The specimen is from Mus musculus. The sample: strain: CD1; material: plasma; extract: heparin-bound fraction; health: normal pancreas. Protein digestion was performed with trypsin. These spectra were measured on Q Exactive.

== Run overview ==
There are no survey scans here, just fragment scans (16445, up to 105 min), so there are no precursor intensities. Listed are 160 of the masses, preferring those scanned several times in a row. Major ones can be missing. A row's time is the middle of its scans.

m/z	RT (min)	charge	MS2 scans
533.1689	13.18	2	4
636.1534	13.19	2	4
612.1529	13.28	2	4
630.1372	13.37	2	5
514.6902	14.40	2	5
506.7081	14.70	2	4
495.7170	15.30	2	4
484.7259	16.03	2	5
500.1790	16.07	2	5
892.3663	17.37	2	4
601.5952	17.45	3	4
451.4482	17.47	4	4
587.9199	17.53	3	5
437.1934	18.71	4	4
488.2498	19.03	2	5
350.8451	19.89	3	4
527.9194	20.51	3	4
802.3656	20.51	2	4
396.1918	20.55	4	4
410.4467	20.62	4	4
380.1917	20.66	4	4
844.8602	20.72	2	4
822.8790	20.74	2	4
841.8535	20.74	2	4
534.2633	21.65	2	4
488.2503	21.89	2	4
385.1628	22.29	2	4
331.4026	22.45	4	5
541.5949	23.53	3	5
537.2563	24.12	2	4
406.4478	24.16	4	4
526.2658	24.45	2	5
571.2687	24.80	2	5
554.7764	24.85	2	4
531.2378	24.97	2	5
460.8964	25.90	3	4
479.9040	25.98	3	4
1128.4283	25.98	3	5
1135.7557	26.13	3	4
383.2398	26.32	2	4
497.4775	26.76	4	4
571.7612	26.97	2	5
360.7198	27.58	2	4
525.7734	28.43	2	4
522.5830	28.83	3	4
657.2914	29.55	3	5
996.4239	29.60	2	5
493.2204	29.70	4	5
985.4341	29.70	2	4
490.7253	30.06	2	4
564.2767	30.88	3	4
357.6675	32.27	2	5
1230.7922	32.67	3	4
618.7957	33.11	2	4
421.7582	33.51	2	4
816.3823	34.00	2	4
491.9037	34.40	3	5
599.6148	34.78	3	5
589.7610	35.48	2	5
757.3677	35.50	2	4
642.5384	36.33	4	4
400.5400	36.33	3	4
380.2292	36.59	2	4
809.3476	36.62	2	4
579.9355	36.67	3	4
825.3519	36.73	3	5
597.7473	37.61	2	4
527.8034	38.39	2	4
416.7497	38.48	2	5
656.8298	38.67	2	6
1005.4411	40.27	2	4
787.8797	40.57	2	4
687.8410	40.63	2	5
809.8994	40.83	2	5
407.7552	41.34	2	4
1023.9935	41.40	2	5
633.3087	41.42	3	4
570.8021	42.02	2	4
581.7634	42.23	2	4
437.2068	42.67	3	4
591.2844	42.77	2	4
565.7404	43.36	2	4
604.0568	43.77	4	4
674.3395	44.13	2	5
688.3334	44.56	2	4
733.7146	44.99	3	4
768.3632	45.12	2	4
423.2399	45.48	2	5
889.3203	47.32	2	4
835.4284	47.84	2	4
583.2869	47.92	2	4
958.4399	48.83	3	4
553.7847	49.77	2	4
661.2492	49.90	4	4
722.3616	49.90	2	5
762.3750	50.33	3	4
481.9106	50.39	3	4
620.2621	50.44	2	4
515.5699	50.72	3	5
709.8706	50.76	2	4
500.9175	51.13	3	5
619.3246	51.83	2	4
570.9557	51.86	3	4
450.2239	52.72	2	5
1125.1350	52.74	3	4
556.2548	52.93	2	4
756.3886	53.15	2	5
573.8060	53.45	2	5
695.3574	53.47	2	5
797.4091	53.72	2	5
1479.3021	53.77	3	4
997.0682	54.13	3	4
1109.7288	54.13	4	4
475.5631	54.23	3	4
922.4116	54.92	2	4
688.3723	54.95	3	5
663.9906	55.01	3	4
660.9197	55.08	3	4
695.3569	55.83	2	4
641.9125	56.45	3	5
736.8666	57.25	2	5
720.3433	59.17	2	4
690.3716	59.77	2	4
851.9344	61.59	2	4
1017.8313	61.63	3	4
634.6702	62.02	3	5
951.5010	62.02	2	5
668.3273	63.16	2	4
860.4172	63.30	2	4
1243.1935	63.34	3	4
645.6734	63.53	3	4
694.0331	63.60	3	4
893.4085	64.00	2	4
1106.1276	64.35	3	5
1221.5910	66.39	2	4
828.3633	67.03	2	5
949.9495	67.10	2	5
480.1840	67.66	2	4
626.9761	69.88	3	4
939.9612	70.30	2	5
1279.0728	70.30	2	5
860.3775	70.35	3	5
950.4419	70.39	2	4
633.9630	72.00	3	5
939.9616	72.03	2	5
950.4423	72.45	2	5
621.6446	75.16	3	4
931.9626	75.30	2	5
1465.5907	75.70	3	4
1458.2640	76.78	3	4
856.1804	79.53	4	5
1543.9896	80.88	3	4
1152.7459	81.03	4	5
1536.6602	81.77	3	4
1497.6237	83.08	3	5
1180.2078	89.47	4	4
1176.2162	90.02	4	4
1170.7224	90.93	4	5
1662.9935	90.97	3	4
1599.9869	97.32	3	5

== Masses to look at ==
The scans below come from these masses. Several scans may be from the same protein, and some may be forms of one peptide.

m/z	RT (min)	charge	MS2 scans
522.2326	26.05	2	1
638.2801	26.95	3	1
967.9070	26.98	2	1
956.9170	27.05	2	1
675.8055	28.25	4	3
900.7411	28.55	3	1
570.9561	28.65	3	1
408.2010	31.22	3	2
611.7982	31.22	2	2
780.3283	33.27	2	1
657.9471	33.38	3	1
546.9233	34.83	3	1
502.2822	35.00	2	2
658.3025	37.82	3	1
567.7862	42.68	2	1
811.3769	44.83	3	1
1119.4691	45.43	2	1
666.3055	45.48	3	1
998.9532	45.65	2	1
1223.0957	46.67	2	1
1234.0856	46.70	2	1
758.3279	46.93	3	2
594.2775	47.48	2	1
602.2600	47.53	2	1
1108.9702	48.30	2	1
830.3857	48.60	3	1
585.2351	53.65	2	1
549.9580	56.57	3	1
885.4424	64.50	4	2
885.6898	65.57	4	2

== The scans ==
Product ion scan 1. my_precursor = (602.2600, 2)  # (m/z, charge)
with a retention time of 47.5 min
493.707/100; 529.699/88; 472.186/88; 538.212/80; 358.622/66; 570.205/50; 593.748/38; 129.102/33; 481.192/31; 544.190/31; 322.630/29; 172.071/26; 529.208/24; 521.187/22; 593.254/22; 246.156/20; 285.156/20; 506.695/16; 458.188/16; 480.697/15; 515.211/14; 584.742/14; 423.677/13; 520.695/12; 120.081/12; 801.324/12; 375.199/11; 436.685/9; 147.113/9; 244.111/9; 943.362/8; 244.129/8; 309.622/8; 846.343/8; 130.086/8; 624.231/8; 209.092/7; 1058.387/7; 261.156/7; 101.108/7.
Peptide matches:
1) GNLFMDINNK with a calcium ion in place of two protons (+37.947 Da) (unlocalised), fair, 75%
2) anything else, speculative, 25%
From: Kininogen-1 (Kng1, O08677), if the peptide is right
Annotation: y_1 at 147.113 | y_2 at 261.156 | y_3 at 375.199 | b_2 at 172.071 | b_3 at 285.156 | b_8 at 943.362 | y_1-H2O at 129.102 | y_1-NH3 at 130.086 | y_2-NH3 at 244.129 | y_5-NH3 at 624.231 | precursor-H2O 2+ at 593.254 | precursor-NH3 2+ at 593.748 | imm. K at 101.108 | imm. F at 120.081

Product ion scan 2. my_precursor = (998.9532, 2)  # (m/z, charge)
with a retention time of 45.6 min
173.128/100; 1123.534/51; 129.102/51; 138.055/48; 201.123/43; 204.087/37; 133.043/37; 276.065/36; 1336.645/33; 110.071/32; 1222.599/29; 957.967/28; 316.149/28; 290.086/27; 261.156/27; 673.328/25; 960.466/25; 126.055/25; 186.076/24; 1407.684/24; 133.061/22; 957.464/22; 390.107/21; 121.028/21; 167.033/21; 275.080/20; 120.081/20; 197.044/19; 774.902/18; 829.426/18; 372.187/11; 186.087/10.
Peptide matches:
1) SLDC[Carbamidomethyl]NANVYMRPWENK, firm, 99%
From: Kininogen-1 (Kng1, O08677)
Annotation: y_2 at 261.156 | y_5 at 673.328 | y_6 at 829.426 | y_7 at 960.466 | y_8 at 1123.534 | y_9 at 1222.599 | y_10 at 1336.645 | y_11 at 1407.684 | b_2 at 201.123 | b_3 at 316.149 | y_1-H2O at 129.102 | y_3-H2O at 372.187 | a_2 at 173.128 | int(NA) at 186.087 | int(C[Carbamidomethyl]N) at 275.080 | int(DC[Carbamidomethyl]) at 276.065 | int(DC[Carbamidomethyl]N) at 390.107 | imm. C(cam) at 133.043

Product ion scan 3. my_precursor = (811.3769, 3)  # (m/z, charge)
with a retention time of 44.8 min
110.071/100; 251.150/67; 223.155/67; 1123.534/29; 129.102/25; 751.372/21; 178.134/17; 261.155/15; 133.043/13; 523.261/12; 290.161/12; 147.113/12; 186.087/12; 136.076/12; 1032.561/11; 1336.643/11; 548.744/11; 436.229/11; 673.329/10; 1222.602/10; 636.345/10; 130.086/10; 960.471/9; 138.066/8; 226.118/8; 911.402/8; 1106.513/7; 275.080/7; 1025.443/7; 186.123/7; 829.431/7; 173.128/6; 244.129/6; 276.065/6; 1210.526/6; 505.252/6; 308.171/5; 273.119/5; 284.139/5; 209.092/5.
Compared with scan 2, this peptide measures about 435.22 Da heavier. Recurring here: scan 2's y_2, y_5, y_6, y_7, y_8, y_9 and y_10. Shifted by that mass: scan 2's b_2 to 636.345 (b_6 here), b_3 to 751.372 (b_7 here).
Peptide matches:
1) HLGQSLDC[Carbamidomethyl]NANVYMRPWENK, firm, 99%
From: Kininogen-1 (Kng1, O08677)
Annotation: y_1 at 147.113 | y_2 at 261.155 | y_5 at 673.329 | y_6 at 829.431 | y_7 at 960.471 | y_8 at 1123.534 | y_9 at 1222.602 | y_10 at 1336.643 | b_2 at 251.150 | b_3 at 308.171 | b_4 at 436.229 | b_5 at 523.261 | b_6 at 636.345 | b_7 at 751.372 | b_8 at 911.402 | b_9 at 1025.443 | b_10 2+ at 548.744 | b_11 at 1210.526 | y_1-H2O at 129.102 | y_1-NH3 at 130.086 | y_2-NH3 at 244.129 | y_8-NH3 at 1106.513 | b_3-H2O at 290.161 | b_5-H2O at 505.252 | a_2 at 223.155 | int(GQ) at 186.087 | int(GQS) at 273.119 | int(C[Carbamidomethyl]N) at 275.080 | int(DC[Carbamidomethyl]) at 276.065 | int(PW) at 284.139 | imm. H at 110.071 | imm. C(cam) at 133.043 | imm. Y at 136.076

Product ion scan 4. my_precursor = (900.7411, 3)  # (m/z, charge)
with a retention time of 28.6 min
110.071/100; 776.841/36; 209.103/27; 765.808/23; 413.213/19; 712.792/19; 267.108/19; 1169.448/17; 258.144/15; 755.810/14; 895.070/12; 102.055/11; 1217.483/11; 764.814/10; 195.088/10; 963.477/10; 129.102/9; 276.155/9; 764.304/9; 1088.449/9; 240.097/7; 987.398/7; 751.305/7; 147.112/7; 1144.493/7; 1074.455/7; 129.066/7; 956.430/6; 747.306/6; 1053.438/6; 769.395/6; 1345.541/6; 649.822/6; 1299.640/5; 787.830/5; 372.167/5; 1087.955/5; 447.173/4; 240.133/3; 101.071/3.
Peptide matches:
1) EQEERDAETEQGPTHGHGWLHEK, firm, 99%
From: Kininogen-1 (Kng1, O08677)
Annotation: y_1 at 147.112 | y_2 at 276.155 | y_3 at 413.213 | y_6 at 769.395 | y_8 at 963.477 | y_11 2+ at 649.822 | b_8 at 987.398 | b_9 at 1088.449 | b_10 at 1217.483 | b_11 at 1345.541 | b_19 2+ at 1087.955 | b_20 2+ at 1144.493 | y_1-H2O at 129.102 | y_2-H2O at 258.144 | b_2-H2O at 240.097 | a_1 at 102.055 | precursor-NH3 3+ at 895.070 | int(HG) at 195.088 | int(HE) at 267.108 | imm. Q at 101.071 | imm. H at 110.071

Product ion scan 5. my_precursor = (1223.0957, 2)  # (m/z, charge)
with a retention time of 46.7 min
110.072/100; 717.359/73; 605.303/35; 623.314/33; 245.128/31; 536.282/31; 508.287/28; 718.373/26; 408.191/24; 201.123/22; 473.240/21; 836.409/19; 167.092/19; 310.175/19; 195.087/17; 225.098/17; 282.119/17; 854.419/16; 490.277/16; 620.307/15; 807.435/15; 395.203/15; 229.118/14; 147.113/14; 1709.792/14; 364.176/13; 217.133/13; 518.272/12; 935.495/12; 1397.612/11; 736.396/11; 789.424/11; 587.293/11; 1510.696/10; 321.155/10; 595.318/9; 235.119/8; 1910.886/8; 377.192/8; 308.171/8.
Peptide matches:
1) EVLGHSIAQLNAENDHPFYYK, firm, 99%
From: Kininogen-1 (Kng1, O08677)
Annotation: y_1 at 147.113 | y_2 at 310.175 | y_3 at 473.240 | y_4 at 620.307 | y_5 at 717.359 | y_6 at 854.419 | y_11 at 1397.612 | y_12 at 1510.696 | y_14 at 1709.792 | b_2 at 229.118 | b_5 at 536.282 | b_6 at 623.314 | b_7 at 736.396 | b_8 at 807.435 | b_9 at 935.495 | b_5-H2O at 518.272 | b_6-H2O at 605.303 | b_8-H2O at 789.424 | a_2 at 201.123 | a_5 at 508.287 | a_6 at 595.318 | int(GH-CO) at 167.092 | int(GH) at 195.087 | int(PF-CO) at 217.133 | int(HS) at 225.098 | int(HP) at 235.119 | int(PF) at 245.128 | int(GHS) at 282.119 | int(LGH) at 308.171 | int(LGHS) at 395.203 | int(PFY) at 408.191 | imm. H at 110.072

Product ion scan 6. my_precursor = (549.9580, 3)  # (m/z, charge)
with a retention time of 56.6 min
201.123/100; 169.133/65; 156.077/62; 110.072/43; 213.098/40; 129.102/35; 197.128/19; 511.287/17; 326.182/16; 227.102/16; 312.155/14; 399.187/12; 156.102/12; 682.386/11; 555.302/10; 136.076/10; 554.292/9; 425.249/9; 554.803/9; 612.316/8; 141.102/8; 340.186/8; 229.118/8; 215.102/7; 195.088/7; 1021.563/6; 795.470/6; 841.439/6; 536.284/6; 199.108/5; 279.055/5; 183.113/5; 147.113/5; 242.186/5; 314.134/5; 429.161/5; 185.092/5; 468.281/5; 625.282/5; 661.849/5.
Peptide matches:
1) DIPVDSPELKEVLGH, firm, 99%
From: Kininogen-1 (Kng1, O08677)
Annotation: y_1 at 156.077 | y_2 at 213.098 | y_3 at 326.182 | y_4 at 425.249 | y_5 at 554.292 | y_6 at 682.386 | y_7 at 795.470 | y_9 at 1021.563 | y_9 2+ at 511.287 | y_10 2+ at 554.803 | b_2 at 229.118 | b_11 2+ at 612.316 | b_12 2+ at 661.849 | y_2-H2O at 195.088 | y_5-H2O at 536.284 | a_2 at 201.123 | int(PV-CO) at 169.133 | int(SP) at 185.092 | int(PV) at 197.128 | int(PE-CO) at 199.108 | int(VD) at 215.102 | int(PE) at 227.102 | int(LK) at 242.186 | int(PVD) at 312.155 | int(SPE) at 314.134 | int(PEL) at 340.186 | int(PVDS) at 399.187 | int(DSPE) at 429.161 | int(PELK) at 468.281 | int(PVDSPE) at 625.282 | imm. H at 110.072 | y_10 2+ 13C at 555.302

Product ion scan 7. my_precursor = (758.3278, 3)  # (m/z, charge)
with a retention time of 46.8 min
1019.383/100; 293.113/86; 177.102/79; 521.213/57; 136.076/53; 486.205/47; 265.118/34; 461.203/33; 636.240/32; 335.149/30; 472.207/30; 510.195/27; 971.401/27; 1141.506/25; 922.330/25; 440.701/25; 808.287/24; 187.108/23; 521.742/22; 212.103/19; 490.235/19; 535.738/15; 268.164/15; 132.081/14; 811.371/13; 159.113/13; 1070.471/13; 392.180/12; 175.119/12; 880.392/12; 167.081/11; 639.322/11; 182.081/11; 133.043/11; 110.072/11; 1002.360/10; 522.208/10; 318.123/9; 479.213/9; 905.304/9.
Peptide matches:
1) [Carbamidomethyl]-FPSLHGDC[Carbamidomethyl]VALPNGDDGEC[Carbamidomethyl]R, tentative, 45%
2) FPSLH[Carbamidomethyl]GDC[Carbamidomethyl]VALPNGDDGEC[Carbamidomethyl]R, speculative, 25%
3) anything else, speculative, 30%
From: Kininogen-1 (Kng1, O08677), if the peptide is right
Annotation (top candidate): y_1 at 175.119 | y_2 at 335.149 | y_4 at 521.213 | y_5 at 636.240 | y_7 at 808.287 | y_8 at 922.330 | y_9 at 1019.383 | y_9 2+ at 510.195 | b_5 at 639.322 | b_7 at 811.371 | b_8 at 971.401 | b_8 2+ at 486.205 | b_9 at 1070.471 | b_9 2+ at 535.738 | b_10 at 1141.506 | y_2-NH3 at 318.123 | y_8-NH3 at 905.304 | y_9-NH3 at 1002.360 | a_1 at 177.102 | int(PN) at 212.103 | imm. H at 110.072 | imm. C(cam) at 133.043

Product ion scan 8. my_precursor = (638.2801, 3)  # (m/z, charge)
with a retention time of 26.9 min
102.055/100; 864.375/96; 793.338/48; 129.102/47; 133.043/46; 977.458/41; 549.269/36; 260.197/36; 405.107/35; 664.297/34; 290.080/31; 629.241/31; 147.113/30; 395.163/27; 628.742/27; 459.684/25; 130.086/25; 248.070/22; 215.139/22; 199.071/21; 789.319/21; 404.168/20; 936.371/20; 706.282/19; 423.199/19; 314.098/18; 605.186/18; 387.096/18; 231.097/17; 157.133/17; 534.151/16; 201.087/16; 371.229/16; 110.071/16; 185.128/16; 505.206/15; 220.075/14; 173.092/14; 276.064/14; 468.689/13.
Peptide matches:
1) C[Carbamidomethyl]SKESNTELAEDC[Carbamidomethyl]EIK, firm, 99%
From: Kininogen-1 (Kng1, O08677)
Annotation: y_1 at 147.113 | y_2 at 260.197 | y_4 at 549.269 | y_5 at 664.297 | y_6 at 793.338 | y_7 at 864.375 | y_8 at 977.458 | b_2 at 248.070 | b_4 at 505.206 | b_6 at 706.282 | b_7 2+ at 404.168 | b_8 at 936.371 | b_8 2+ at 468.689 | y_1-H2O at 129.102 | y_1-NH3 at 130.086 | y_3-H2O at 371.229 | b_7-H2O at 789.319 | b_7-H2O 2+ at 395.163 | b_8-H2O 2+ at 459.684 | a_1 at 133.043 | a_2 at 220.075 | int(LA-CO) at 157.133 | int(AE-CO) at 173.092 | int(LA) at 185.128 | int(AE) at 201.087 | int(TE) at 231.097 | int(DC[Carbamidomethyl]) at 276.064 | int(C[Carbamidomethyl]E) at 290.080 | int(EDC[Carbamidomethyl]-H2O) at 387.096 | int(EDC[Carbamidomethyl]) at 405.107 | int(EDC[Carbamidomethyl]E) at 534.151 | imm. E at 102.055

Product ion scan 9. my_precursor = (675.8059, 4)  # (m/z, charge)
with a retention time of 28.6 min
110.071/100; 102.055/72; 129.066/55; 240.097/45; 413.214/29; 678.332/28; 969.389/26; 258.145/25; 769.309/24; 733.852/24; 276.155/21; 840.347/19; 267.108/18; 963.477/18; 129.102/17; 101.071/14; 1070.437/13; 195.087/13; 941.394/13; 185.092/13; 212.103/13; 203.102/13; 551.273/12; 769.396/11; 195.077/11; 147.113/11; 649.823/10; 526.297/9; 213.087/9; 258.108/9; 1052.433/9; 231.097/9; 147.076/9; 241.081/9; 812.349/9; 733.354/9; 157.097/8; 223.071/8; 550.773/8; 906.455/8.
The same neutral mass as scan 4, at another charge and at about the same time. The peaks in common include that scan's y_1, y_2, y_3, y_6, y_8 and y_11 2+.
Peptide matches:
1) EQEERDAETEQGPTHGHGWLHEK, firm, 99%
From: Kininogen-1 (Kng1, O08677)
Annotation: y_1 at 147.113 | y_2 at 276.155 | y_3 at 413.214 | y_4 at 526.297 | y_6 at 769.396 | y_7 at 906.455 | y_8 at 963.477 | y_9 2+ at 550.773 | y_11 2+ at 649.823 | y_12 2+ at 678.332 | b_2 at 258.108 | y_1-H2O at 129.102 | y_2-H2O at 258.145 | y_13-H2O 2+ at 733.354 | y_13-NH3 2+ at 733.852 | b_2-H2O at 240.097 | b_2-NH3 at 241.081 | b_6-H2O at 769.309 | b_7-H2O at 840.347 | b_8-H2O at 969.389 | b_9-H2O at 1070.437 | a_1 at 102.055 | int(HG) at 195.087 | int(ET-CO) at 203.102 | int(ET-H2O) at 213.087 | int(ET) at 231.097 | int(HE) at 267.108 | imm. Q at 101.071 | imm. H at 110.071

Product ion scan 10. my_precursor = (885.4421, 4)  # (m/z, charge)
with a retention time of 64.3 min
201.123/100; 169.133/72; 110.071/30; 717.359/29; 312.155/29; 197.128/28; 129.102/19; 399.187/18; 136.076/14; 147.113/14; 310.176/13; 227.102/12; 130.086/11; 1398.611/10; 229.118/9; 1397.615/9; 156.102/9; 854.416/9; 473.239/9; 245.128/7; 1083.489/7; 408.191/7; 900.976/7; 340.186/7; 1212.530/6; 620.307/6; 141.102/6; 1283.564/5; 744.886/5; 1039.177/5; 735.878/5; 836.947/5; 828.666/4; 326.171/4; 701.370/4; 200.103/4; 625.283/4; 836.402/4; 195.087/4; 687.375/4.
Compared with scan 5, the neutral mass is about 1093.56 Da heavier. Shared peaks include that scan's y_1, y_2, y_3, y_4, y_5, y_6 and y_11.
Peptide matches:
1) DIPVDSPELKEVLGHSIAQLNAENDHPFYYK, good, 90%
From: Kininogen-1 (Kng1, O08677)
Annotation: y_1 at 147.113 | y_2 at 310.176 | y_3 at 473.239 | y_4 at 620.307 | y_5 at 717.359 | y_6 at 854.416 | y_8 at 1083.489 | y_9 at 1212.530 | y_10 at 1283.564 | y_11 at 1397.615 | b_2 at 229.118 | b_3 at 326.171 | y_1-H2O at 129.102 | y_1-NH3 at 130.086 | a_2 at 201.123 | int(PV-CO) at 169.133 | int(GH) at 195.087 | int(PV) at 197.128 | int(AQ) at 200.103 | int(PE) at 227.102 | int(PF) at 245.128 | int(PVD) at 312.155 | int(PEL) at 340.186 | int(PVDS) at 399.187 | int(PFY) at 408.191 | int(PVDSPE) at 625.283 | imm. H at 110.071 | imm. Y at 136.076 | y_11 13C at 1398.611

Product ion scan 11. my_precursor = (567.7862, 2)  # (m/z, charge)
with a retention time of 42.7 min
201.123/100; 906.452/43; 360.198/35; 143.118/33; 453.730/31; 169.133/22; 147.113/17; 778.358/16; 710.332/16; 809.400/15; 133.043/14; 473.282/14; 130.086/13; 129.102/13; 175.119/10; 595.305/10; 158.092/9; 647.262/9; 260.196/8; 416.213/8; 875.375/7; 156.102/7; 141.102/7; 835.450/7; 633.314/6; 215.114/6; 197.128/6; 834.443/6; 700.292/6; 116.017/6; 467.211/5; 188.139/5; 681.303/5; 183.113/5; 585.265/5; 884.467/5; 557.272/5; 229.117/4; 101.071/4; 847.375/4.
Peptide matches:
1) DIPVDSPELK, carrying a sodium ion in place of a proton (+21.982 Da) at an undetermined site, good, 90%
From: Kininogen-1 (Kng1, O08677)
Annotation: y_1 at 147.113 | y_2 at 260.196 | y_5 at 595.305 | y_6 at 710.332 | y_7 at 809.400 | y_8 at 906.452 | y_8 2+ at 453.730 | b_2 at 229.117 | b_8 at 875.375 | y_1-H2O at 129.102 | y_1-NH3 at 130.086 | a_2 at 201.123 | a_8 at 847.375 | int(PV-CO) at 169.133 | int(PV) at 197.128 | int(PVDSPE[Cation:Na]) at 647.262

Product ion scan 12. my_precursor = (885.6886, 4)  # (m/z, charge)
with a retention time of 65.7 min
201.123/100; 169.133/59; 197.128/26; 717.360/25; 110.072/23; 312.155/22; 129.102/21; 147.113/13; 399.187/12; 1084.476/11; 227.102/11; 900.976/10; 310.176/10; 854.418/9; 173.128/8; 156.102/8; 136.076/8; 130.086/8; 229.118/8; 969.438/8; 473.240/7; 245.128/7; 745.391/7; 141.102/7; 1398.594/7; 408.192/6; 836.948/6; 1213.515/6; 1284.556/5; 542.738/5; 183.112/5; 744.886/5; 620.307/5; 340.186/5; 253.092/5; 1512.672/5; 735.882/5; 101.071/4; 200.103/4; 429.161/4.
Relative to scan 10, the neutral mass is about 0.99 Da heavier. The peaks in common include scan 10's b_2, y_1, y_2, y_3, y_4, y_5 and y_6. Shifted by that mass: that scan's y_8 to 1084.476, y_9 to 1213.515, y_10 to 1284.556, y_11 to 1398.594.
Peptide matches:
1) DIPVDSPELKEVLGHSIAQLNAEN[Deamidated]DHPFYYK, good, 90%
From: Kininogen-1 (Kng1, O08677)
Annotation: y_1 at 147.113 | y_2 at 310.176 | y_3 at 473.240 | y_4 at 620.307 | y_5 at 717.360 | y_6 at 854.418 | y_7 at 969.438 | y_8 at 1084.476 | y_8 2+ at 542.738 | y_9 at 1213.515 | y_10 at 1284.556 | y_11 at 1398.594 | b_2 at 229.118 | y_1-H2O at 129.102 | y_1-NH3 at 130.086 | a_2 at 201.123 | int(PV-CO) at 169.133 | int(PV) at 197.128 | int(AQ) at 200.103 | int(PE) at 227.102 | int(PF) at 245.128 | int(DH) at 253.092 | int(PVD) at 312.155 | int(PEL) at 340.186 | int(PVDS) at 399.187 | int(PFY) at 408.192 | int(DSPE) at 429.161 | imm. Q at 101.071 | imm. H at 110.072 | imm. Y at 136.076

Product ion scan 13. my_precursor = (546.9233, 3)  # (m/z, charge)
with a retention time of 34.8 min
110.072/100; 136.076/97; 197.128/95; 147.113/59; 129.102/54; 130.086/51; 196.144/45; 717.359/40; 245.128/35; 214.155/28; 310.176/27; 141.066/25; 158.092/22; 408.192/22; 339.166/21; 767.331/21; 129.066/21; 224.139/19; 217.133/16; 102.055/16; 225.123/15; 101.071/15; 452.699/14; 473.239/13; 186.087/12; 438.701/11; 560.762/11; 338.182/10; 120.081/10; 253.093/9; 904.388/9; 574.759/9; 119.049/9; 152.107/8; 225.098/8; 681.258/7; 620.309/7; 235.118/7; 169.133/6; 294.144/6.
Compared with scan 5, this peptide measures about 806.43 Da lighter. Shared peaks include scan 5's y_1, y_2, y_3, y_4 and y_5.
Peptide matches:
1) QLNAENDHPFYYK, good, 90%
From: Kininogen-1 (Kng1, O08677)
Annotation: y_1 at 147.113 | y_2 at 310.176 | y_3 at 473.239 | y_4 at 620.309 | y_5 at 717.359 | y_1-H2O at 129.102 | y_1-NH3 at 130.086 | b_2-H2O at 224.139 | b_2-NH3 at 225.123 | b_3-H2O at 338.182 | b_3-NH3 at 339.166 | b_7-H2O at 767.331 | b_8-H2O at 904.388 | b_8-H2O 2+ at 452.699 | b_10-H2O 2+ at 574.759 | a_1 at 101.071 | a_2 at 214.155 | int(NA-CO) at 158.092 | int(NA) at 186.087 | int(PF-CO) at 217.133 | int(DH-CO) at 225.098 | int(HP) at 235.118 | int(PF) at 245.128 | int(DH) at 253.093 | int(PFY) at 408.192 | imm. E at 102.055 | imm. H at 110.072 | imm. F at 120.081 | imm. Y at 136.076

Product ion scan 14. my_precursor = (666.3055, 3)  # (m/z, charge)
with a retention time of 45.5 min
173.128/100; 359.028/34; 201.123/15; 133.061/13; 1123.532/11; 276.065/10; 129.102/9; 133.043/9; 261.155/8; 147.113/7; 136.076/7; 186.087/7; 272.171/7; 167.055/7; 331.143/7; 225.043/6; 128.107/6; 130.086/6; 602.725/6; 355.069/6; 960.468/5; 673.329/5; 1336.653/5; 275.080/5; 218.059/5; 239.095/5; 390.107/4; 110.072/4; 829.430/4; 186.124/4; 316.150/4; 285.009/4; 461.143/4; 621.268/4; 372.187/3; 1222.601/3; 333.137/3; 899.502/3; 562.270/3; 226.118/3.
Same neutral mass as scan 2, at another charge and at about the same time. The peaks in common include that scan's b_3, y_2, y_5, y_6, y_7, y_8, y_9 and y_10.
Peptide matches:
1) SLDC[Carbamidomethyl]NANVYMRPWENK, firm, 99%
From: Kininogen-1 (Kng1, O08677)
Annotation: y_1 at 147.113 | y_2 at 261.155 | y_5 at 673.329 | y_6 at 829.430 | y_7 at 960.468 | y_8 at 1123.532 | y_8 2+ at 562.270 | y_9 at 1222.601 | y_10 at 1336.653 | b_2 at 201.123 | b_3 at 316.150 | y_1-H2O at 129.102 | y_1-NH3 at 130.086 | y_3-H2O at 372.187 | a_2 at 173.128 | int(NA) at 186.087 | int(C[Carbamidomethyl]N) at 275.080 | int(DC[Carbamidomethyl]) at 276.065 | int(DC[Carbamidomethyl]N) at 390.107 | int(DC[Carbamidomethyl]NA) at 461.143 | imm. C(cam) at 133.043 | imm. Y at 136.076

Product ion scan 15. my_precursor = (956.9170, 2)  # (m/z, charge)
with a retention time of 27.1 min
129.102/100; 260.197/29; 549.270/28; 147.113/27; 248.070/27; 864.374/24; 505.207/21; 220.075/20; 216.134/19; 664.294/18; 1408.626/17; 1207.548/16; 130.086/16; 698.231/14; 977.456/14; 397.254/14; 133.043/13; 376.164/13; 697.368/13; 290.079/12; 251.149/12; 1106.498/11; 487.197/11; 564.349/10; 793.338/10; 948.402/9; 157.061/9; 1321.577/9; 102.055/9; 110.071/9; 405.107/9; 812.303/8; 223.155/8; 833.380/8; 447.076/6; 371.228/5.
The same neutral mass as scan 8, in a different charge state and at about the same time. The peaks in common include scan 8's b_4, y_1, y_2, y_4, y_5, y_6, y_7 and y_8.
Peptide matches:
1) C[Carbamidomethyl]SKESNTELAEDC[Carbamidomethyl]EIK, firm, 98%
From: Kininogen-1 (Kng1, O08677)
Annotation: y_1 at 147.113 | y_2 at 260.197 | y_4 at 549.270 | y_5 at 664.294 | y_6 at 793.338 | y_7 at 864.374 | y_8 at 977.456 | y_9 at 1106.498 | y_10 at 1207.548 | y_12 at 1408.626 | y_14 2+ at 833.380 | b_2 at 248.070 | b_3 at 376.164 | b_4 at 505.207 | y_1-H2O at 129.102 | y_1-NH3 at 130.086 | y_3-H2O at 371.228 | b_4-H2O at 487.197 | a_1 at 133.043 | a_2 at 220.075 | precursor-NH3 2+ at 948.402 | int(SK) at 216.134 | int(C[Carbamidomethyl]E) at 290.079 | int(EDC[Carbamidomethyl]) at 405.107 | imm. E at 102.055

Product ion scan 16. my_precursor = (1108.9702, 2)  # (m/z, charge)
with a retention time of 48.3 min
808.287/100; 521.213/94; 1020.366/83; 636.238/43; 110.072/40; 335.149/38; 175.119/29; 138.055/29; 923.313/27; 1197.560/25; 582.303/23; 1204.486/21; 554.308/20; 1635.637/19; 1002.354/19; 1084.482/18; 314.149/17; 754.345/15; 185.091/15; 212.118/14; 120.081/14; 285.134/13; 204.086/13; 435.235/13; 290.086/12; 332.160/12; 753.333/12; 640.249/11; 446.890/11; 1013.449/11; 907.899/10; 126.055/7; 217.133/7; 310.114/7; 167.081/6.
Peptide matches:
1) FPSLHGDC[Carbamidomethyl]VALPN[Deamidated]GDDGEC[Carbamidomethyl]R, firm, 99%
From: Kininogen-1 (Kng1, O08677)
Annotation: y_1 at 175.119 | y_2 at 335.149 | y_4 at 521.213 | y_5 at 636.238 | y_7 at 808.287 | y_8 at 923.313 | y_9 at 1020.366 | y_11 at 1204.486 | y_15 at 1635.637 | b_3 at 332.160 | b_5 at 582.303 | b_7 at 754.345 | b_9 at 1013.449 | b_10 at 1084.482 | b_11 at 1197.560 | y_9-H2O at 1002.354 | b_3-H2O at 314.149 | a_2 at 217.133 | a_5 at 554.308 | int(PS-H2O) at 167.081 | int(PS) at 185.091 | int(HGD) at 310.114 | int(PSLH) at 435.235 | imm. H at 110.072 | imm. F at 120.081

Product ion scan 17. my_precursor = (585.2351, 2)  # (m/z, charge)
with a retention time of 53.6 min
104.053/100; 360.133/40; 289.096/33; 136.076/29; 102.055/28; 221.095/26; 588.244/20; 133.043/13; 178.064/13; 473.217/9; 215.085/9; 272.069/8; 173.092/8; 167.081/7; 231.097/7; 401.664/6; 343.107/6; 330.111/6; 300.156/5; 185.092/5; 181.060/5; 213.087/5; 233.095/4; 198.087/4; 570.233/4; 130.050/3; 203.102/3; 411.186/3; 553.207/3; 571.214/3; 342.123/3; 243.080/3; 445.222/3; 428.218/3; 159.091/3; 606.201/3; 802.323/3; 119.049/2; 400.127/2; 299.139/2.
Peptide matches:
1) C[Carbamidomethyl]QALDMTEMA, firm, 99%
From: Kininogen-1 (Kng1, O08677)
Annotation: y_2 at 221.095 | b_2 at 289.096 | b_3 at 360.133 | b_4 at 473.217 | b_5 at 588.244 | b_2-NH3 at 272.069 | b_3-H2O at 342.123 | b_3-NH3 at 343.107 | b_5-H2O at 570.233 | b_5-NH3 at 571.214 | b_7-H2O at 802.323 | a_1 at 133.043 | a_4 at 445.222 | int(TE-CO) at 203.102 | int(TE-H2O) at 213.087 | int(MT-H2O) at 215.085 | int(TE) at 231.097 | int(MT) at 233.095 | int(ALD) at 300.156 | imm. E at 102.055 | imm. M at 104.053

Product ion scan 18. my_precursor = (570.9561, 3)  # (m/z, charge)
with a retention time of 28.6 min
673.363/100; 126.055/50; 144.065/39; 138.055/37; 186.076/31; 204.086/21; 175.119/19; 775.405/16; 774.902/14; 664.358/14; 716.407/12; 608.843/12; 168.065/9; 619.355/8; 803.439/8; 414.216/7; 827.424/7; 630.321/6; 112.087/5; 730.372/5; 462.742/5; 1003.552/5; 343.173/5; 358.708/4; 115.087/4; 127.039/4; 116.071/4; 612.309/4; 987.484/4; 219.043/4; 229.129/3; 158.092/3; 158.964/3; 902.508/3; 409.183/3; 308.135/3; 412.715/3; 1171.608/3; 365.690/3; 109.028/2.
Peptide matches:
1) EGRTVSPPYIAR with O-linked sugar of composition HexNAc1Hex1 (+365.132 Da); the site is not settled, good, 90%
From: Kininogen-1 (Kng1, O08677)
Annotation: y_1 at 175.119 | y_5 at 619.355 | y_6 at 716.407 | y_6 2+ at 358.708 | y_7 at 803.439 | y_8 at 902.508 | y_9 at 1003.552 | y_11 2+ at 608.843 | b_3 at 343.173 | b_6 at 630.321 | b_8 2+ at 412.715 | b_9 at 987.484 | b_11 at 1171.608 | y_1-NH3 at 158.092 | y_2-NH3 at 229.129 | b_6-H2O at 612.309 | oxonium HexNAc fragment at 138.055 | oxonium HexNAc fragment at 144.065 | oxonium HexNAc-2H2O at 168.065 | oxonium HexNAc-H2O at 186.076 | oxonium HexNAc at 204.086 | Y0 2+ at 673.363 | Y1 2+ at 774.902 | imm. R-NH3 at 112.087 | Y1 2+ 13C at 775.405

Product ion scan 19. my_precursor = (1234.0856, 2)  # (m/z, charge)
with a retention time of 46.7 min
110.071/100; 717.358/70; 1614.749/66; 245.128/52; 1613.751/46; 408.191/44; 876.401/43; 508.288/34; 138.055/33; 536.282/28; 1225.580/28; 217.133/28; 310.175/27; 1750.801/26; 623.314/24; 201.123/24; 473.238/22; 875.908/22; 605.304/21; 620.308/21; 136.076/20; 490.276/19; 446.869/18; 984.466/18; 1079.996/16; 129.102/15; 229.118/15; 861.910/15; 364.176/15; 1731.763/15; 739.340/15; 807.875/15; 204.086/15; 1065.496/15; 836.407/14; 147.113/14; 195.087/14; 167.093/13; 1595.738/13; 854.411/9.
Against scan 5, the neutral mass is about 21.98 Da heavier. The peaks in common include that scan's b_5, b_6, y_1, y_2, y_3, y_4, y_5 and y_6. Moved by the same mass: that scan's y_14 to 1731.763.
Peptide matches:
1) EVLGHSIAQLNAENDHPFYYK plus a sodium ion in place of a proton (+21.982 Da), site not determined, good, 90%
From: Kininogen-1 (Kng1, O08677)
Annotation: y_1 at 147.113 | y_2 at 310.175 | y_3 at 473.238 | y_4 at 620.308 | y_5 at 717.358 | y_6 at 854.411 | y_14 at 1731.763 | b_2 at 229.118 | b_5 at 536.282 | b_6 at 623.314 | b_15 at 1613.751 | b_16 at 1750.801 | b_16 2+ at 875.908 | y_1-H2O at 129.102 | b_6-H2O at 605.304 | b_15-H2O at 1595.738 | a_2 at 201.123 | a_5 at 508.288 | precursor-NH3 2+ at 1225.580 | int(GH-CO) at 167.093 | int(GH) at 195.087 | int(PF-CO) at 217.133 | int(PF) at 245.128 | int(PFY) at 408.191 | imm. H at 110.071 | imm. Y at 136.076 | b_15 13C at 1614.749

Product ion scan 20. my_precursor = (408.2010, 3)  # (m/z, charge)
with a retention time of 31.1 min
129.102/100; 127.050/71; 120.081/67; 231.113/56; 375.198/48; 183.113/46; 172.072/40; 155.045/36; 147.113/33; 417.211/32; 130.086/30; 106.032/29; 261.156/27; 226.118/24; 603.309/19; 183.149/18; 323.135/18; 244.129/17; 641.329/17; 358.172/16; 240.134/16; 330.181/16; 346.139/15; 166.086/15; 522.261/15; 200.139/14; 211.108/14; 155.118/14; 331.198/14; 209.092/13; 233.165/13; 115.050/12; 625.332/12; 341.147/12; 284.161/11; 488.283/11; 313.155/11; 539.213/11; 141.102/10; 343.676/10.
Peptide matches:
1) GNLFM[Carbamidomethyl]DINNK, tentative, 60%
2) anything else, tentative, 40%
From: Kininogen-1 (Kng1, O08677), if the peptide is right
Annotation: y_1 at 147.113 | y_2 at 261.156 | y_3 at 375.198 | y_4 at 488.283 | y_5 at 603.309 | b_2 at 172.072 | y_1-H2O at 129.102 | y_1-NH3 at 130.086 | y_2-NH3 at 244.129 | y_3-NH3 at 358.172 | b_2-NH3 at 155.045 | imm. F at 120.081

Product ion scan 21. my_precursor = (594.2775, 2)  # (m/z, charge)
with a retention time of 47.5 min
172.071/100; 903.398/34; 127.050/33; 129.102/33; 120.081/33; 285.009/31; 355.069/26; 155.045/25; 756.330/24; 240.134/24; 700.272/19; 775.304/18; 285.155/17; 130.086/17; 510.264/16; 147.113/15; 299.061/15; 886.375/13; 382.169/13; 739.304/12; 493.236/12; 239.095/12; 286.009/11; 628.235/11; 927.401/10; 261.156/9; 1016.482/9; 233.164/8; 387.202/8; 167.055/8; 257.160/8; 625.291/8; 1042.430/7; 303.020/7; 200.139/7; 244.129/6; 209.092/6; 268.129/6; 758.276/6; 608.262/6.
Peptide matches:
1) GNLFMDINNK with a sodium ion in place of a proton (+21.982 Da); the site is not settled, good, 90%
From: Kininogen-1 (Kng1, O08677)
Annotation: y_1 at 147.113 | y_2 at 261.156 | y_5 at 625.291 | y_6 at 756.330 | y_7 at 903.398 | y_8 at 1016.482 | b_2 at 172.071 | b_3 at 285.155 | b_6 at 700.272 | b_8 at 927.401 | y_1-H2O at 129.102 | y_1-NH3 at 130.086 | y_2-NH3 at 244.129 | y_5-NH3 at 608.262 | y_6-NH3 at 739.304 | y_7-NH3 at 886.375 | b_2-NH3 at 155.045 | b_3-NH3 at 268.129 | a_3 at 257.160 | imm. F at 120.081

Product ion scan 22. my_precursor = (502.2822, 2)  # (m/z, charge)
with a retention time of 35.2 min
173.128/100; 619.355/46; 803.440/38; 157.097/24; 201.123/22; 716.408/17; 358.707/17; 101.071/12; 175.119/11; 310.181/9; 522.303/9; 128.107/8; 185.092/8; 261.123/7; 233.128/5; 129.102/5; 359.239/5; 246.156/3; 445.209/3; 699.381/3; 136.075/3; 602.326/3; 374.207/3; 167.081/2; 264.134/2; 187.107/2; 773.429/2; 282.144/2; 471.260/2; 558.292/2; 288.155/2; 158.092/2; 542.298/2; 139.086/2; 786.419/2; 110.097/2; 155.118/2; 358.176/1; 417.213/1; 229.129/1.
Peptide matches:
1) TVSPPYIAR, firm, 99%
From: Kininogen-1 (Kng1, O08677)
Annotation: y_1 at 175.119 | y_2 at 246.156 | y_3 at 359.239 | y_4 at 522.303 | y_5 at 619.355 | y_5 2+ at 310.181 | y_6 at 716.408 | y_6 2+ at 358.707 | y_7 at 803.440 | b_2 at 201.123 | b_3 at 288.155 | y_1-NH3 at 158.092 | y_2-NH3 at 229.129 | y_5-NH3 at 602.326 | y_6-NH3 at 699.381 | y_7-NH3 at 786.419 | a_2 at 173.128 | int(SP-CO) at 157.097 | int(SP-H2O) at 167.081 | int(SP) at 185.092 | int(VS) at 187.107 | int(PY-CO) at 233.128 | int(PY) at 261.123 | int(SPP-H2O) at 264.134 | int(SPP) at 282.144 | int(PPY) at 358.176 | int(PYI) at 374.207 | int(SPPY) at 445.209 | int(PPYI) at 471.260 | int(PPYIA) at 542.298 | imm. Y at 136.075

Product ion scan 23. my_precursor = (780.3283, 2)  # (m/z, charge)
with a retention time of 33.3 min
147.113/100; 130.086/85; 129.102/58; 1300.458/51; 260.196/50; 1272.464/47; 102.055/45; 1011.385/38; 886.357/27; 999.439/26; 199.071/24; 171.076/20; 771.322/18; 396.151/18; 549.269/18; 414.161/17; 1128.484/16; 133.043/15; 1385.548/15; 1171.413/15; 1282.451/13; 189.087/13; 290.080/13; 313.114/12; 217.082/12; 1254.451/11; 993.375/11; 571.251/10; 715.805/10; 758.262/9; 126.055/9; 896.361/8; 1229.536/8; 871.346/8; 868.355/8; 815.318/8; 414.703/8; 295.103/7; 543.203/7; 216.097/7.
Against scan 8, the neutral mass is about 353.18 Da lighter. The peaks in common include scan 8's y_1, y_2 and y_4.
Peptide matches:
1) ESNTELAEDC[Carbamidomethyl]EIK + a sodium ion in place of a proton (+21.982 Da) (site open), good, 90%
From: Kininogen-1 (Kng1, O08677)
Annotation: y_1 at 147.113 | y_2 at 260.196 | y_4 at 549.269 | y_6 at 815.318 | y_7 at 886.357 | y_8 at 999.439 | y_9 at 1128.484 | y_10 at 1229.536 | y_12 2+ at 715.805 | b_2 at 217.082 | b_8 at 896.361 | b_9 at 1011.385 | b_10 at 1171.413 | b_11 at 1300.458 | y_1-H2O at 129.102 | y_1-NH3 at 130.086 | b_2-H2O at 199.071 | b_3-H2O at 313.114 | b_4-H2O at 414.161 | b_5-H2O at 543.203 | b_9-H2O at 993.375 | b_11-H2O at 1282.451 | a_1 at 102.055 | a_2 at 189.087 | a_11 at 1272.464 | precursor-H2O 2+ at 771.322 | int(NT) at 216.097 | int(C[Carbamidomethyl]E) at 290.080 | imm. C(cam) at 133.043

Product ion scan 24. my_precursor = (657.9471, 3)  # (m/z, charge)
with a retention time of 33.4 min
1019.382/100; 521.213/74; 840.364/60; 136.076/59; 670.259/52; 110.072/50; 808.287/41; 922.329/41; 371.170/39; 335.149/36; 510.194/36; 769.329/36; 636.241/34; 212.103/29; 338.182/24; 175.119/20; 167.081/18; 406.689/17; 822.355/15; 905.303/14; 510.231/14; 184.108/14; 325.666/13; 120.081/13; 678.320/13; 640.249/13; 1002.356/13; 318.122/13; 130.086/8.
Compared with scan 16, the neutral mass is about 245.11 Da lighter. Recurring here: that scan's y_1, y_2, y_4, y_5 and y_7.
Peptide matches:
1) SLHGDC[Carbamidomethyl]VALPNGDDGEC[Carbamidomethyl]R, firm, 99%
From: Kininogen-1 (Kng1, O08677)
Annotation: y_1 at 175.119 | y_2 at 335.149 | y_4 at 521.213 | y_5 at 636.241 | y_7 at 808.287 | y_8 at 922.329 | y_9 at 1019.382 | y_9 2+ at 510.194 | b_3 at 338.182 | b_5 at 510.231 | b_6 at 670.259 | b_7 at 769.329 | b_8 at 840.364 | y_2-NH3 at 318.122 | y_8-NH3 at 905.303 | y_9-NH3 at 1002.356 | b_8-H2O at 822.355 | int(PN-CO) at 184.108 | int(PN) at 212.103 | imm. H at 110.072

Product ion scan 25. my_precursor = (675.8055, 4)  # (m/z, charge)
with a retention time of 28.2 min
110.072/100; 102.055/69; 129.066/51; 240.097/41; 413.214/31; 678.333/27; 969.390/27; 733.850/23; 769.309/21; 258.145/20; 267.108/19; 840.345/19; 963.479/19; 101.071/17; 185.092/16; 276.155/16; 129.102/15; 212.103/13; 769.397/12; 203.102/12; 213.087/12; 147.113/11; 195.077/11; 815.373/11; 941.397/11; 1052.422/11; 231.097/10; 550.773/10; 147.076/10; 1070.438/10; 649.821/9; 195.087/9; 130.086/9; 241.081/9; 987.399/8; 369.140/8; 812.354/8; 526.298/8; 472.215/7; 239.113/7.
The same precursor as scan 9 and at about the same time. Recurring here: that scan's y_2, y_3, y_4, y_6, y_8, y_9 2+, y_11 2+ and y_12 2+.
Peptide matches:
1) EQEERDAETEQGPTHGHGWLHEK, good, 90%
From: Kininogen-1 (Kng1, O08677)
Annotation: y_1 at 147.113 | y_2 at 276.155 | y_3 at 413.214 | y_4 at 526.298 | y_6 at 769.397 | y_8 at 963.479 | y_9 2+ at 550.773 | y_11 2+ at 649.821 | y_12 2+ at 678.333 | b_8 at 987.399 | y_1-H2O at 129.102 | y_1-NH3 at 130.086 | y_2-H2O at 258.145 | y_13-NH3 2+ at 733.850 | b_2-H2O at 240.097 | b_2-NH3 at 241.081 | b_3-H2O at 369.140 | b_6-H2O at 769.309 | b_7-H2O at 840.345 | b_8-H2O at 969.390 | b_9-H2O at 1070.438 | a_1 at 102.055 | int(HG) at 195.087 | int(ET-CO) at 203.102 | int(ET-H2O) at 213.087 | int(ET) at 231.097 | int(TH) at 239.113 | int(HE) at 267.108 | int(ERDA) at 472.215 | imm. Q at 101.071 | imm. H at 110.072

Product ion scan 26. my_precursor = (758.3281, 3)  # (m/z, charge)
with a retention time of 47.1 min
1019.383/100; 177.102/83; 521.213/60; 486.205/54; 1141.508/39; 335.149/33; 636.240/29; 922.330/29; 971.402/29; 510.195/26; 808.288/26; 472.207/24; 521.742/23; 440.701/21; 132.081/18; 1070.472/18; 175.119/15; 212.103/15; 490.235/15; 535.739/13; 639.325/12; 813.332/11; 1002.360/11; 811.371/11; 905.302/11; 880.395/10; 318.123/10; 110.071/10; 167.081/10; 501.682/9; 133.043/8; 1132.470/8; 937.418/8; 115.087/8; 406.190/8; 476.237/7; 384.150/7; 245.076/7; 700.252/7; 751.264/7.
Compared with scan 16, the neutral mass is about 56.04 Da heavier. The peaks in common include scan 16's y_1, y_2, y_4, y_5 and y_7.
Peptide matches:
1) [Carbamidomethyl]-FPSLHGDC[Carbamidomethyl]VALPNGDDGEC[Carbamidomethyl]R, tentative, 55%
2) FPSLH[Carbamidomethyl]GDC[Carbamidomethyl]VALPNGDDGEC[Carbamidomethyl]R, speculative, 15%
3) anything else, speculative, 30%
From: Kininogen-1 (Kng1, O08677), if the peptide is right
Annotation (top candidate): y_1 at 175.119 | y_2 at 335.149 | y_4 at 521.213 | y_5 at 636.240 | y_6 at 751.264 | y_7 at 808.288 | y_8 at 922.330 | y_9 at 1019.383 | y_9 2+ at 510.195 | y_10 at 1132.470 | b_5 at 639.325 | b_7 at 811.371 | b_7 2+ at 406.190 | b_8 at 971.402 | b_8 2+ at 486.205 | b_9 at 1070.472 | b_9 2+ at 535.739 | b_10 at 1141.508 | y_2-NH3 at 318.123 | y_8-NH3 at 905.302 | y_9-NH3 at 1002.360 | y_9-NH3 2+ at 501.682 | a_1 at 177.102 | int(PN) at 212.103 | int(PNGD) at 384.150 | imm. H at 110.071 | imm. C(cam) at 133.043

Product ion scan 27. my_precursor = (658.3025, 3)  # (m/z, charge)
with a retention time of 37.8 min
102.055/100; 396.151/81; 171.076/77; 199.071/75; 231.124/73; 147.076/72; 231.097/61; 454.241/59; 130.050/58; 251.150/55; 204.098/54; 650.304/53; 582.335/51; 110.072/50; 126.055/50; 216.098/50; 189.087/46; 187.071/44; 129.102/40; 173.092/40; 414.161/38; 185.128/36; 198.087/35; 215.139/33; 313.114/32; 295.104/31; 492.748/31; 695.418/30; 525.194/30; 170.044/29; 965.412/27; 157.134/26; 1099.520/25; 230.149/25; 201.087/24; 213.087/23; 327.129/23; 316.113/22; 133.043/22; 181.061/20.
Peptide matches:
1) ESNTELAEDC[Carbamidomethyl]EIKHLGQ, firm, 99%
From: Kininogen-1 (Kng1, O08677)
Annotation: y_1 at 147.076 | y_2 at 204.098 | y_4 at 454.241 | y_5 at 582.335 | y_6 at 695.418 | y_8 2+ at 492.748 | y_9 at 1099.520 | y_11 2+ at 650.304 | y_1-NH3 at 130.050 | y_2-NH3 at 187.071 | b_2-H2O at 199.071 | b_3-H2O at 313.114 | b_4-H2O at 414.161 | a_1 at 102.055 | a_2 at 189.087 | int(LA-CO) at 157.134 | int(AE-CO) at 173.092 | int(LA) at 185.128 | int(NT-H2O) at 198.087 | int(AE) at 201.087 | int(TE-H2O) at 213.087 | int(NT) at 216.098 | int(TE) at 231.097 | int(HL) at 251.150 | int(AED) at 316.113 | imm. H at 110.072 | imm. C(cam) at 133.043

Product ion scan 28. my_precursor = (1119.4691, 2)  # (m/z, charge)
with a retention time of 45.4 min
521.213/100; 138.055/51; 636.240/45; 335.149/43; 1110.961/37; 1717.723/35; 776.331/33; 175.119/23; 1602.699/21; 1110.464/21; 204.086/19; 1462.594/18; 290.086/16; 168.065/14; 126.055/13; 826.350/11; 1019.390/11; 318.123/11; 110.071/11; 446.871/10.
Peptide matches:
1) FPSLHGDC[Carbamidomethyl]VALPNGDDGEC[Carbamidomethyl]R and a sodium ion in place of a proton (+21.982 Da), position not fixed by the fragments, tentative, 40%
2) anything else, tentative, 60%
From: Kininogen-1 (Kng1, O08677), if the peptide is right
Annotation: y_1 at 175.119 | y_2 at 335.149 | y_4 at 521.213 | y_5 at 636.240 | y_9 at 1019.390 | y_13 at 1462.594 | b_7 at 776.331 | b_15 at 1602.699 | b_16 at 1717.723 | y_2-NH3 at 318.123 | precursor-H2O 2+ at 1110.464 | precursor-NH3 2+ at 1110.961 | imm. H at 110.071

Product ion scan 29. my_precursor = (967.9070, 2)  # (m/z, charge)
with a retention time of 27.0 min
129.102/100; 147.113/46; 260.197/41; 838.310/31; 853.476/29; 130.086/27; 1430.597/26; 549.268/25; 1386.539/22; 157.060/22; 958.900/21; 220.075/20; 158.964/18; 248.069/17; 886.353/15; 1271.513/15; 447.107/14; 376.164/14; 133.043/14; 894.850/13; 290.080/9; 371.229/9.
Relative to scan 15, this peptide measures about 21.98 Da heavier. Recurring here: that scan's b_2, b_3, y_1, y_2 and y_4. Shifted by that mass: scan 15's y_7 to 886.353, y_12 to 1430.597.
Peptide matches:
1) C[Carbamidomethyl]SKESNTELAEDC[Carbamidomethyl]EIK with a sodium ion in place of a proton (+21.982 Da); the site is not settled, good, 90%
From: Kininogen-1 (Kng1, O08677)
Annotation: y_1 at 147.113 | y_2 at 260.197 | y_4 at 549.268 | y_7 at 886.353 | y_12 at 1430.597 | b_2 at 248.069 | b_3 at 376.164 | b_11 at 1271.513 | b_12 at 1386.539 | b_14 2+ at 838.310 | b_15 2+ at 894.850 | y_1-H2O at 129.102 | y_1-NH3 at 130.086 | y_3-H2O at 371.229 | a_1 at 133.043 | a_2 at 220.075 | precursor-H2O 2+ at 958.900 | int(C[Carbamidomethyl]E) at 290.080

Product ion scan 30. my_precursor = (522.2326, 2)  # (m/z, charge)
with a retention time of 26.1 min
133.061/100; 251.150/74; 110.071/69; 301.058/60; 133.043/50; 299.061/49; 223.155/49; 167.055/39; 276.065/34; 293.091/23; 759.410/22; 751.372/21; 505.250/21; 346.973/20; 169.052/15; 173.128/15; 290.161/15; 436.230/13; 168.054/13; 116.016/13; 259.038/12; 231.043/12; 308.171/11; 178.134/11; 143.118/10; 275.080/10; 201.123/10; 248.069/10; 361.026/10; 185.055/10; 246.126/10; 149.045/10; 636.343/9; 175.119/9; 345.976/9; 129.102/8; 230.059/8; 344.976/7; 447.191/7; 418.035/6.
Compared with scan 3, the neutral mass is about 1388.66 Da lighter. Shared peaks include that scan's b_2, b_3, b_4, b_6 and b_7.
Peptide matches:
1) HLGQSLDC[Carbamidomethyl]N, firm, 99%
From: Kininogen-1 (Kng1, O08677)
Annotation: y_1 at 133.061 | y_2 at 293.091 | b_2 at 251.150 | b_3 at 308.171 | b_4 at 436.230 | b_6 at 636.343 | b_7 at 751.372 | y_2-H2O at 275.080 | y_2-NH3 at 276.065 | b_3-H2O at 290.161 | b_5-H2O at 505.250 | a_2 at 223.155 | int(SL-CO) at 173.128 | int(SL) at 201.123 | imm. H at 110.071 | imm. C(cam) at 133.043

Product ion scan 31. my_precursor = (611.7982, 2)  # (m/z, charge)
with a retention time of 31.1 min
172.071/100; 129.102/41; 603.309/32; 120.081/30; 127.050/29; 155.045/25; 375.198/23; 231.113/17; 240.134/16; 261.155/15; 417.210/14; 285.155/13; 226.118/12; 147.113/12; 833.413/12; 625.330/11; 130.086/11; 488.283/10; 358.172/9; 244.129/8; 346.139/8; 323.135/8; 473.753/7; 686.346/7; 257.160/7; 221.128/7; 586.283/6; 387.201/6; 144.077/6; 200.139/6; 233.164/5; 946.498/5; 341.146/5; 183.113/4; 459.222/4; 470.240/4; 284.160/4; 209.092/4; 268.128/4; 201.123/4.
Peptide matches: no peptide assigned

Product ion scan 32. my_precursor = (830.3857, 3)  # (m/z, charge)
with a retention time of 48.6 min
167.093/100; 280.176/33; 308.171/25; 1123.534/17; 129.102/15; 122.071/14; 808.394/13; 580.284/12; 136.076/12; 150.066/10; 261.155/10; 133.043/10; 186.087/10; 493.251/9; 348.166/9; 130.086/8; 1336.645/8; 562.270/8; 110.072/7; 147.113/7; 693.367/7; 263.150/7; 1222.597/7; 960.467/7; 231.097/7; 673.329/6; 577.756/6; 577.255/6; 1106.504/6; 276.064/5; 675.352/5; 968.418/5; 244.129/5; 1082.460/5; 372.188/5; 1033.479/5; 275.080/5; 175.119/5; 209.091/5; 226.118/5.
Peptide matches:
1) [Carbamidomethyl]-HLGQSLDC[Carbamidomethyl]NANVYMRPWENK, tentative, 40%
2) H[Carbamidomethyl]LGQSLDC[Carbamidomethyl]NANVYMRPWENK, speculative, 35%
3) anything else, speculative, 25%
From: Kininogen-1 (Kng1, O08677), if the peptide is right
Annotation (top candidate): y_1 at 147.113 | y_2 at 261.155 | y_5 at 673.329 | y_7 at 960.467 | y_8 at 1123.534 | y_8 2+ at 562.270 | y_9 at 1222.597 | y_10 at 1336.645 | b_2 at 308.171 | b_4 at 493.251 | b_5 at 580.284 | b_6 at 693.367 | b_7 at 808.394 | b_8 at 968.418 | b_9 at 1082.460 | b_10 2+ at 577.255 | y_1-H2O at 129.102 | y_1-NH3 at 130.086 | y_2-NH3 at 244.129 | y_3-H2O at 372.188 | y_8-NH3 at 1106.504 | b_6-H2O at 675.352 | a_1 at 167.093 | a_2 at 280.176 | int(GQ) at 186.087 | int(C[Carbamidomethyl]N) at 275.080 | int(DC[Carbamidomethyl]) at 276.064 | imm. H at 110.072 | imm. C(cam) at 133.043 | imm. Y at 136.076 | b_10 2+ 13C at 577.756

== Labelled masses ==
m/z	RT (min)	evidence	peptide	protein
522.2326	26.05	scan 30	HLGQSLDC[Carbamidomethyl]N	Kng1
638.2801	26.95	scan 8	C[Carbamidomethyl]SKESNTELAEDC[Carbamidomethyl]EIK	Kng1
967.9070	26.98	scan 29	C[Carbamidomethyl]SKESNTELAEDC[Carbamidomethyl]EIK + a sodium ion in place of a proton (+21.982 Da) (site open)	Kng1
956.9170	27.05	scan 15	C[Carbamidomethyl]SKESNTELAEDC[Carbamidomethyl]EIK	Kng1
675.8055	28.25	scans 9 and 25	EQEERDAETEQGPTHGHGWLHEK	Kng1
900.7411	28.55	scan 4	EQEERDAETEQGPTHGHGWLHEK	Kng1
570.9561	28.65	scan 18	EGRTVSPPYIAR with O-linked sugar of composition HexNAc1Hex1 (+365.132 Da); the site is not settled	Kng1
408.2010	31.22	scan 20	GNLFM[Carbamidomethyl]DINNK (uncertain)	Kng1, if the peptide is right
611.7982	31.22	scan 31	unknown	-
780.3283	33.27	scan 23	ESNTELAEDC[Carbamidomethyl]EIK plus a sodium ion in place of a proton (+21.982 Da), site not determined	Kng1
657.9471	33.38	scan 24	SLHGDC[Carbamidomethyl]VALPNGDDGEC[Carbamidomethyl]R	Kng1
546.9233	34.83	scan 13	QLNAENDHPFYYK	Kng1
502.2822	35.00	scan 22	TVSPPYIAR	Kng1
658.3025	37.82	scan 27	ESNTELAEDC[Carbamidomethyl]EIKHLGQ	Kng1
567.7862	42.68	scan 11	DIPVDSPELK plus a sodium ion in place of a proton (+21.982 Da), site not determined	Kng1
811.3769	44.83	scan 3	HLGQSLDC[Carbamidomethyl]NANVYMRPWENK	Kng1
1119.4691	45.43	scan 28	FPSLHGDC[Carbamidomethyl]VALPNGDDGEC[Carbamidomethyl]R plus a sodium ion in place of a proton (+21.982 Da), site not determined (only a guess)	Kng1, if the peptide is right
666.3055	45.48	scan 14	SLDC[Carbamidomethyl]NANVYMRPWENK	Kng1
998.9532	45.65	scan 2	SLDC[Carbamidomethyl]NANVYMRPWENK	Kng1
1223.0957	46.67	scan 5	EVLGHSIAQLNAENDHPFYYK	Kng1
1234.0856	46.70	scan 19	EVLGHSIAQLNAENDHPFYYK with a sodium ion in place of a proton (+21.982 Da); the site is not settled	Kng1
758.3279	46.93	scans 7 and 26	[Carbamidomethyl]-FPSLHGDC[Carbamidomethyl]VALPNGDDGEC[Carbamidomethyl]R (uncertain)	Kng1, if the peptide is right
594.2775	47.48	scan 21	GNLFMDINNK, carrying a sodium ion in place of a proton (+21.982 Da) at an undetermined site	Kng1
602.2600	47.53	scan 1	GNLFMDINNK with a calcium ion in place of two protons (+37.947 Da); the site is not settled (uncertain)	Kng1, if the peptide is right
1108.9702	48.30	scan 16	FPSLHGDC[Carbamidomethyl]VALPN[Deamidated]GDDGEC[Carbamidomethyl]R	Kng1
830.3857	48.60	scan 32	[Carbamidomethyl]-HLGQSLDC[Carbamidomethyl]NANVYMRPWENK (only a guess)	Kng1, if the peptide is right
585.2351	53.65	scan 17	C[Carbamidomethyl]QALDMTEMA	Kng1
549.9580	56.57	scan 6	DIPVDSPELKEVLGH	Kng1
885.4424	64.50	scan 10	DIPVDSPELKEVLGHSIAQLNAENDHPFYYK	Kng1
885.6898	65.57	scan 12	DIPVDSPELKEVLGHSIAQLNAEN[Deamidated]DHPFYYK	Kng1

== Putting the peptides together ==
- Scans 2, 3, 4, 5, 6, 8, 9, 10, 11, 12, 13, 14, 15, 16, 17, 18, 19, 21, 22, 23, 24, 25, 27, 29 and 30: 18 peptides of Kininogen-1 (Kng1, O08677). These scans cover residues 210-239, 269-299, 327-362, 369-378 and 397-431 of its 661 residues. Scans 1, 7, 20, 26, 28 and 32 may belong here too.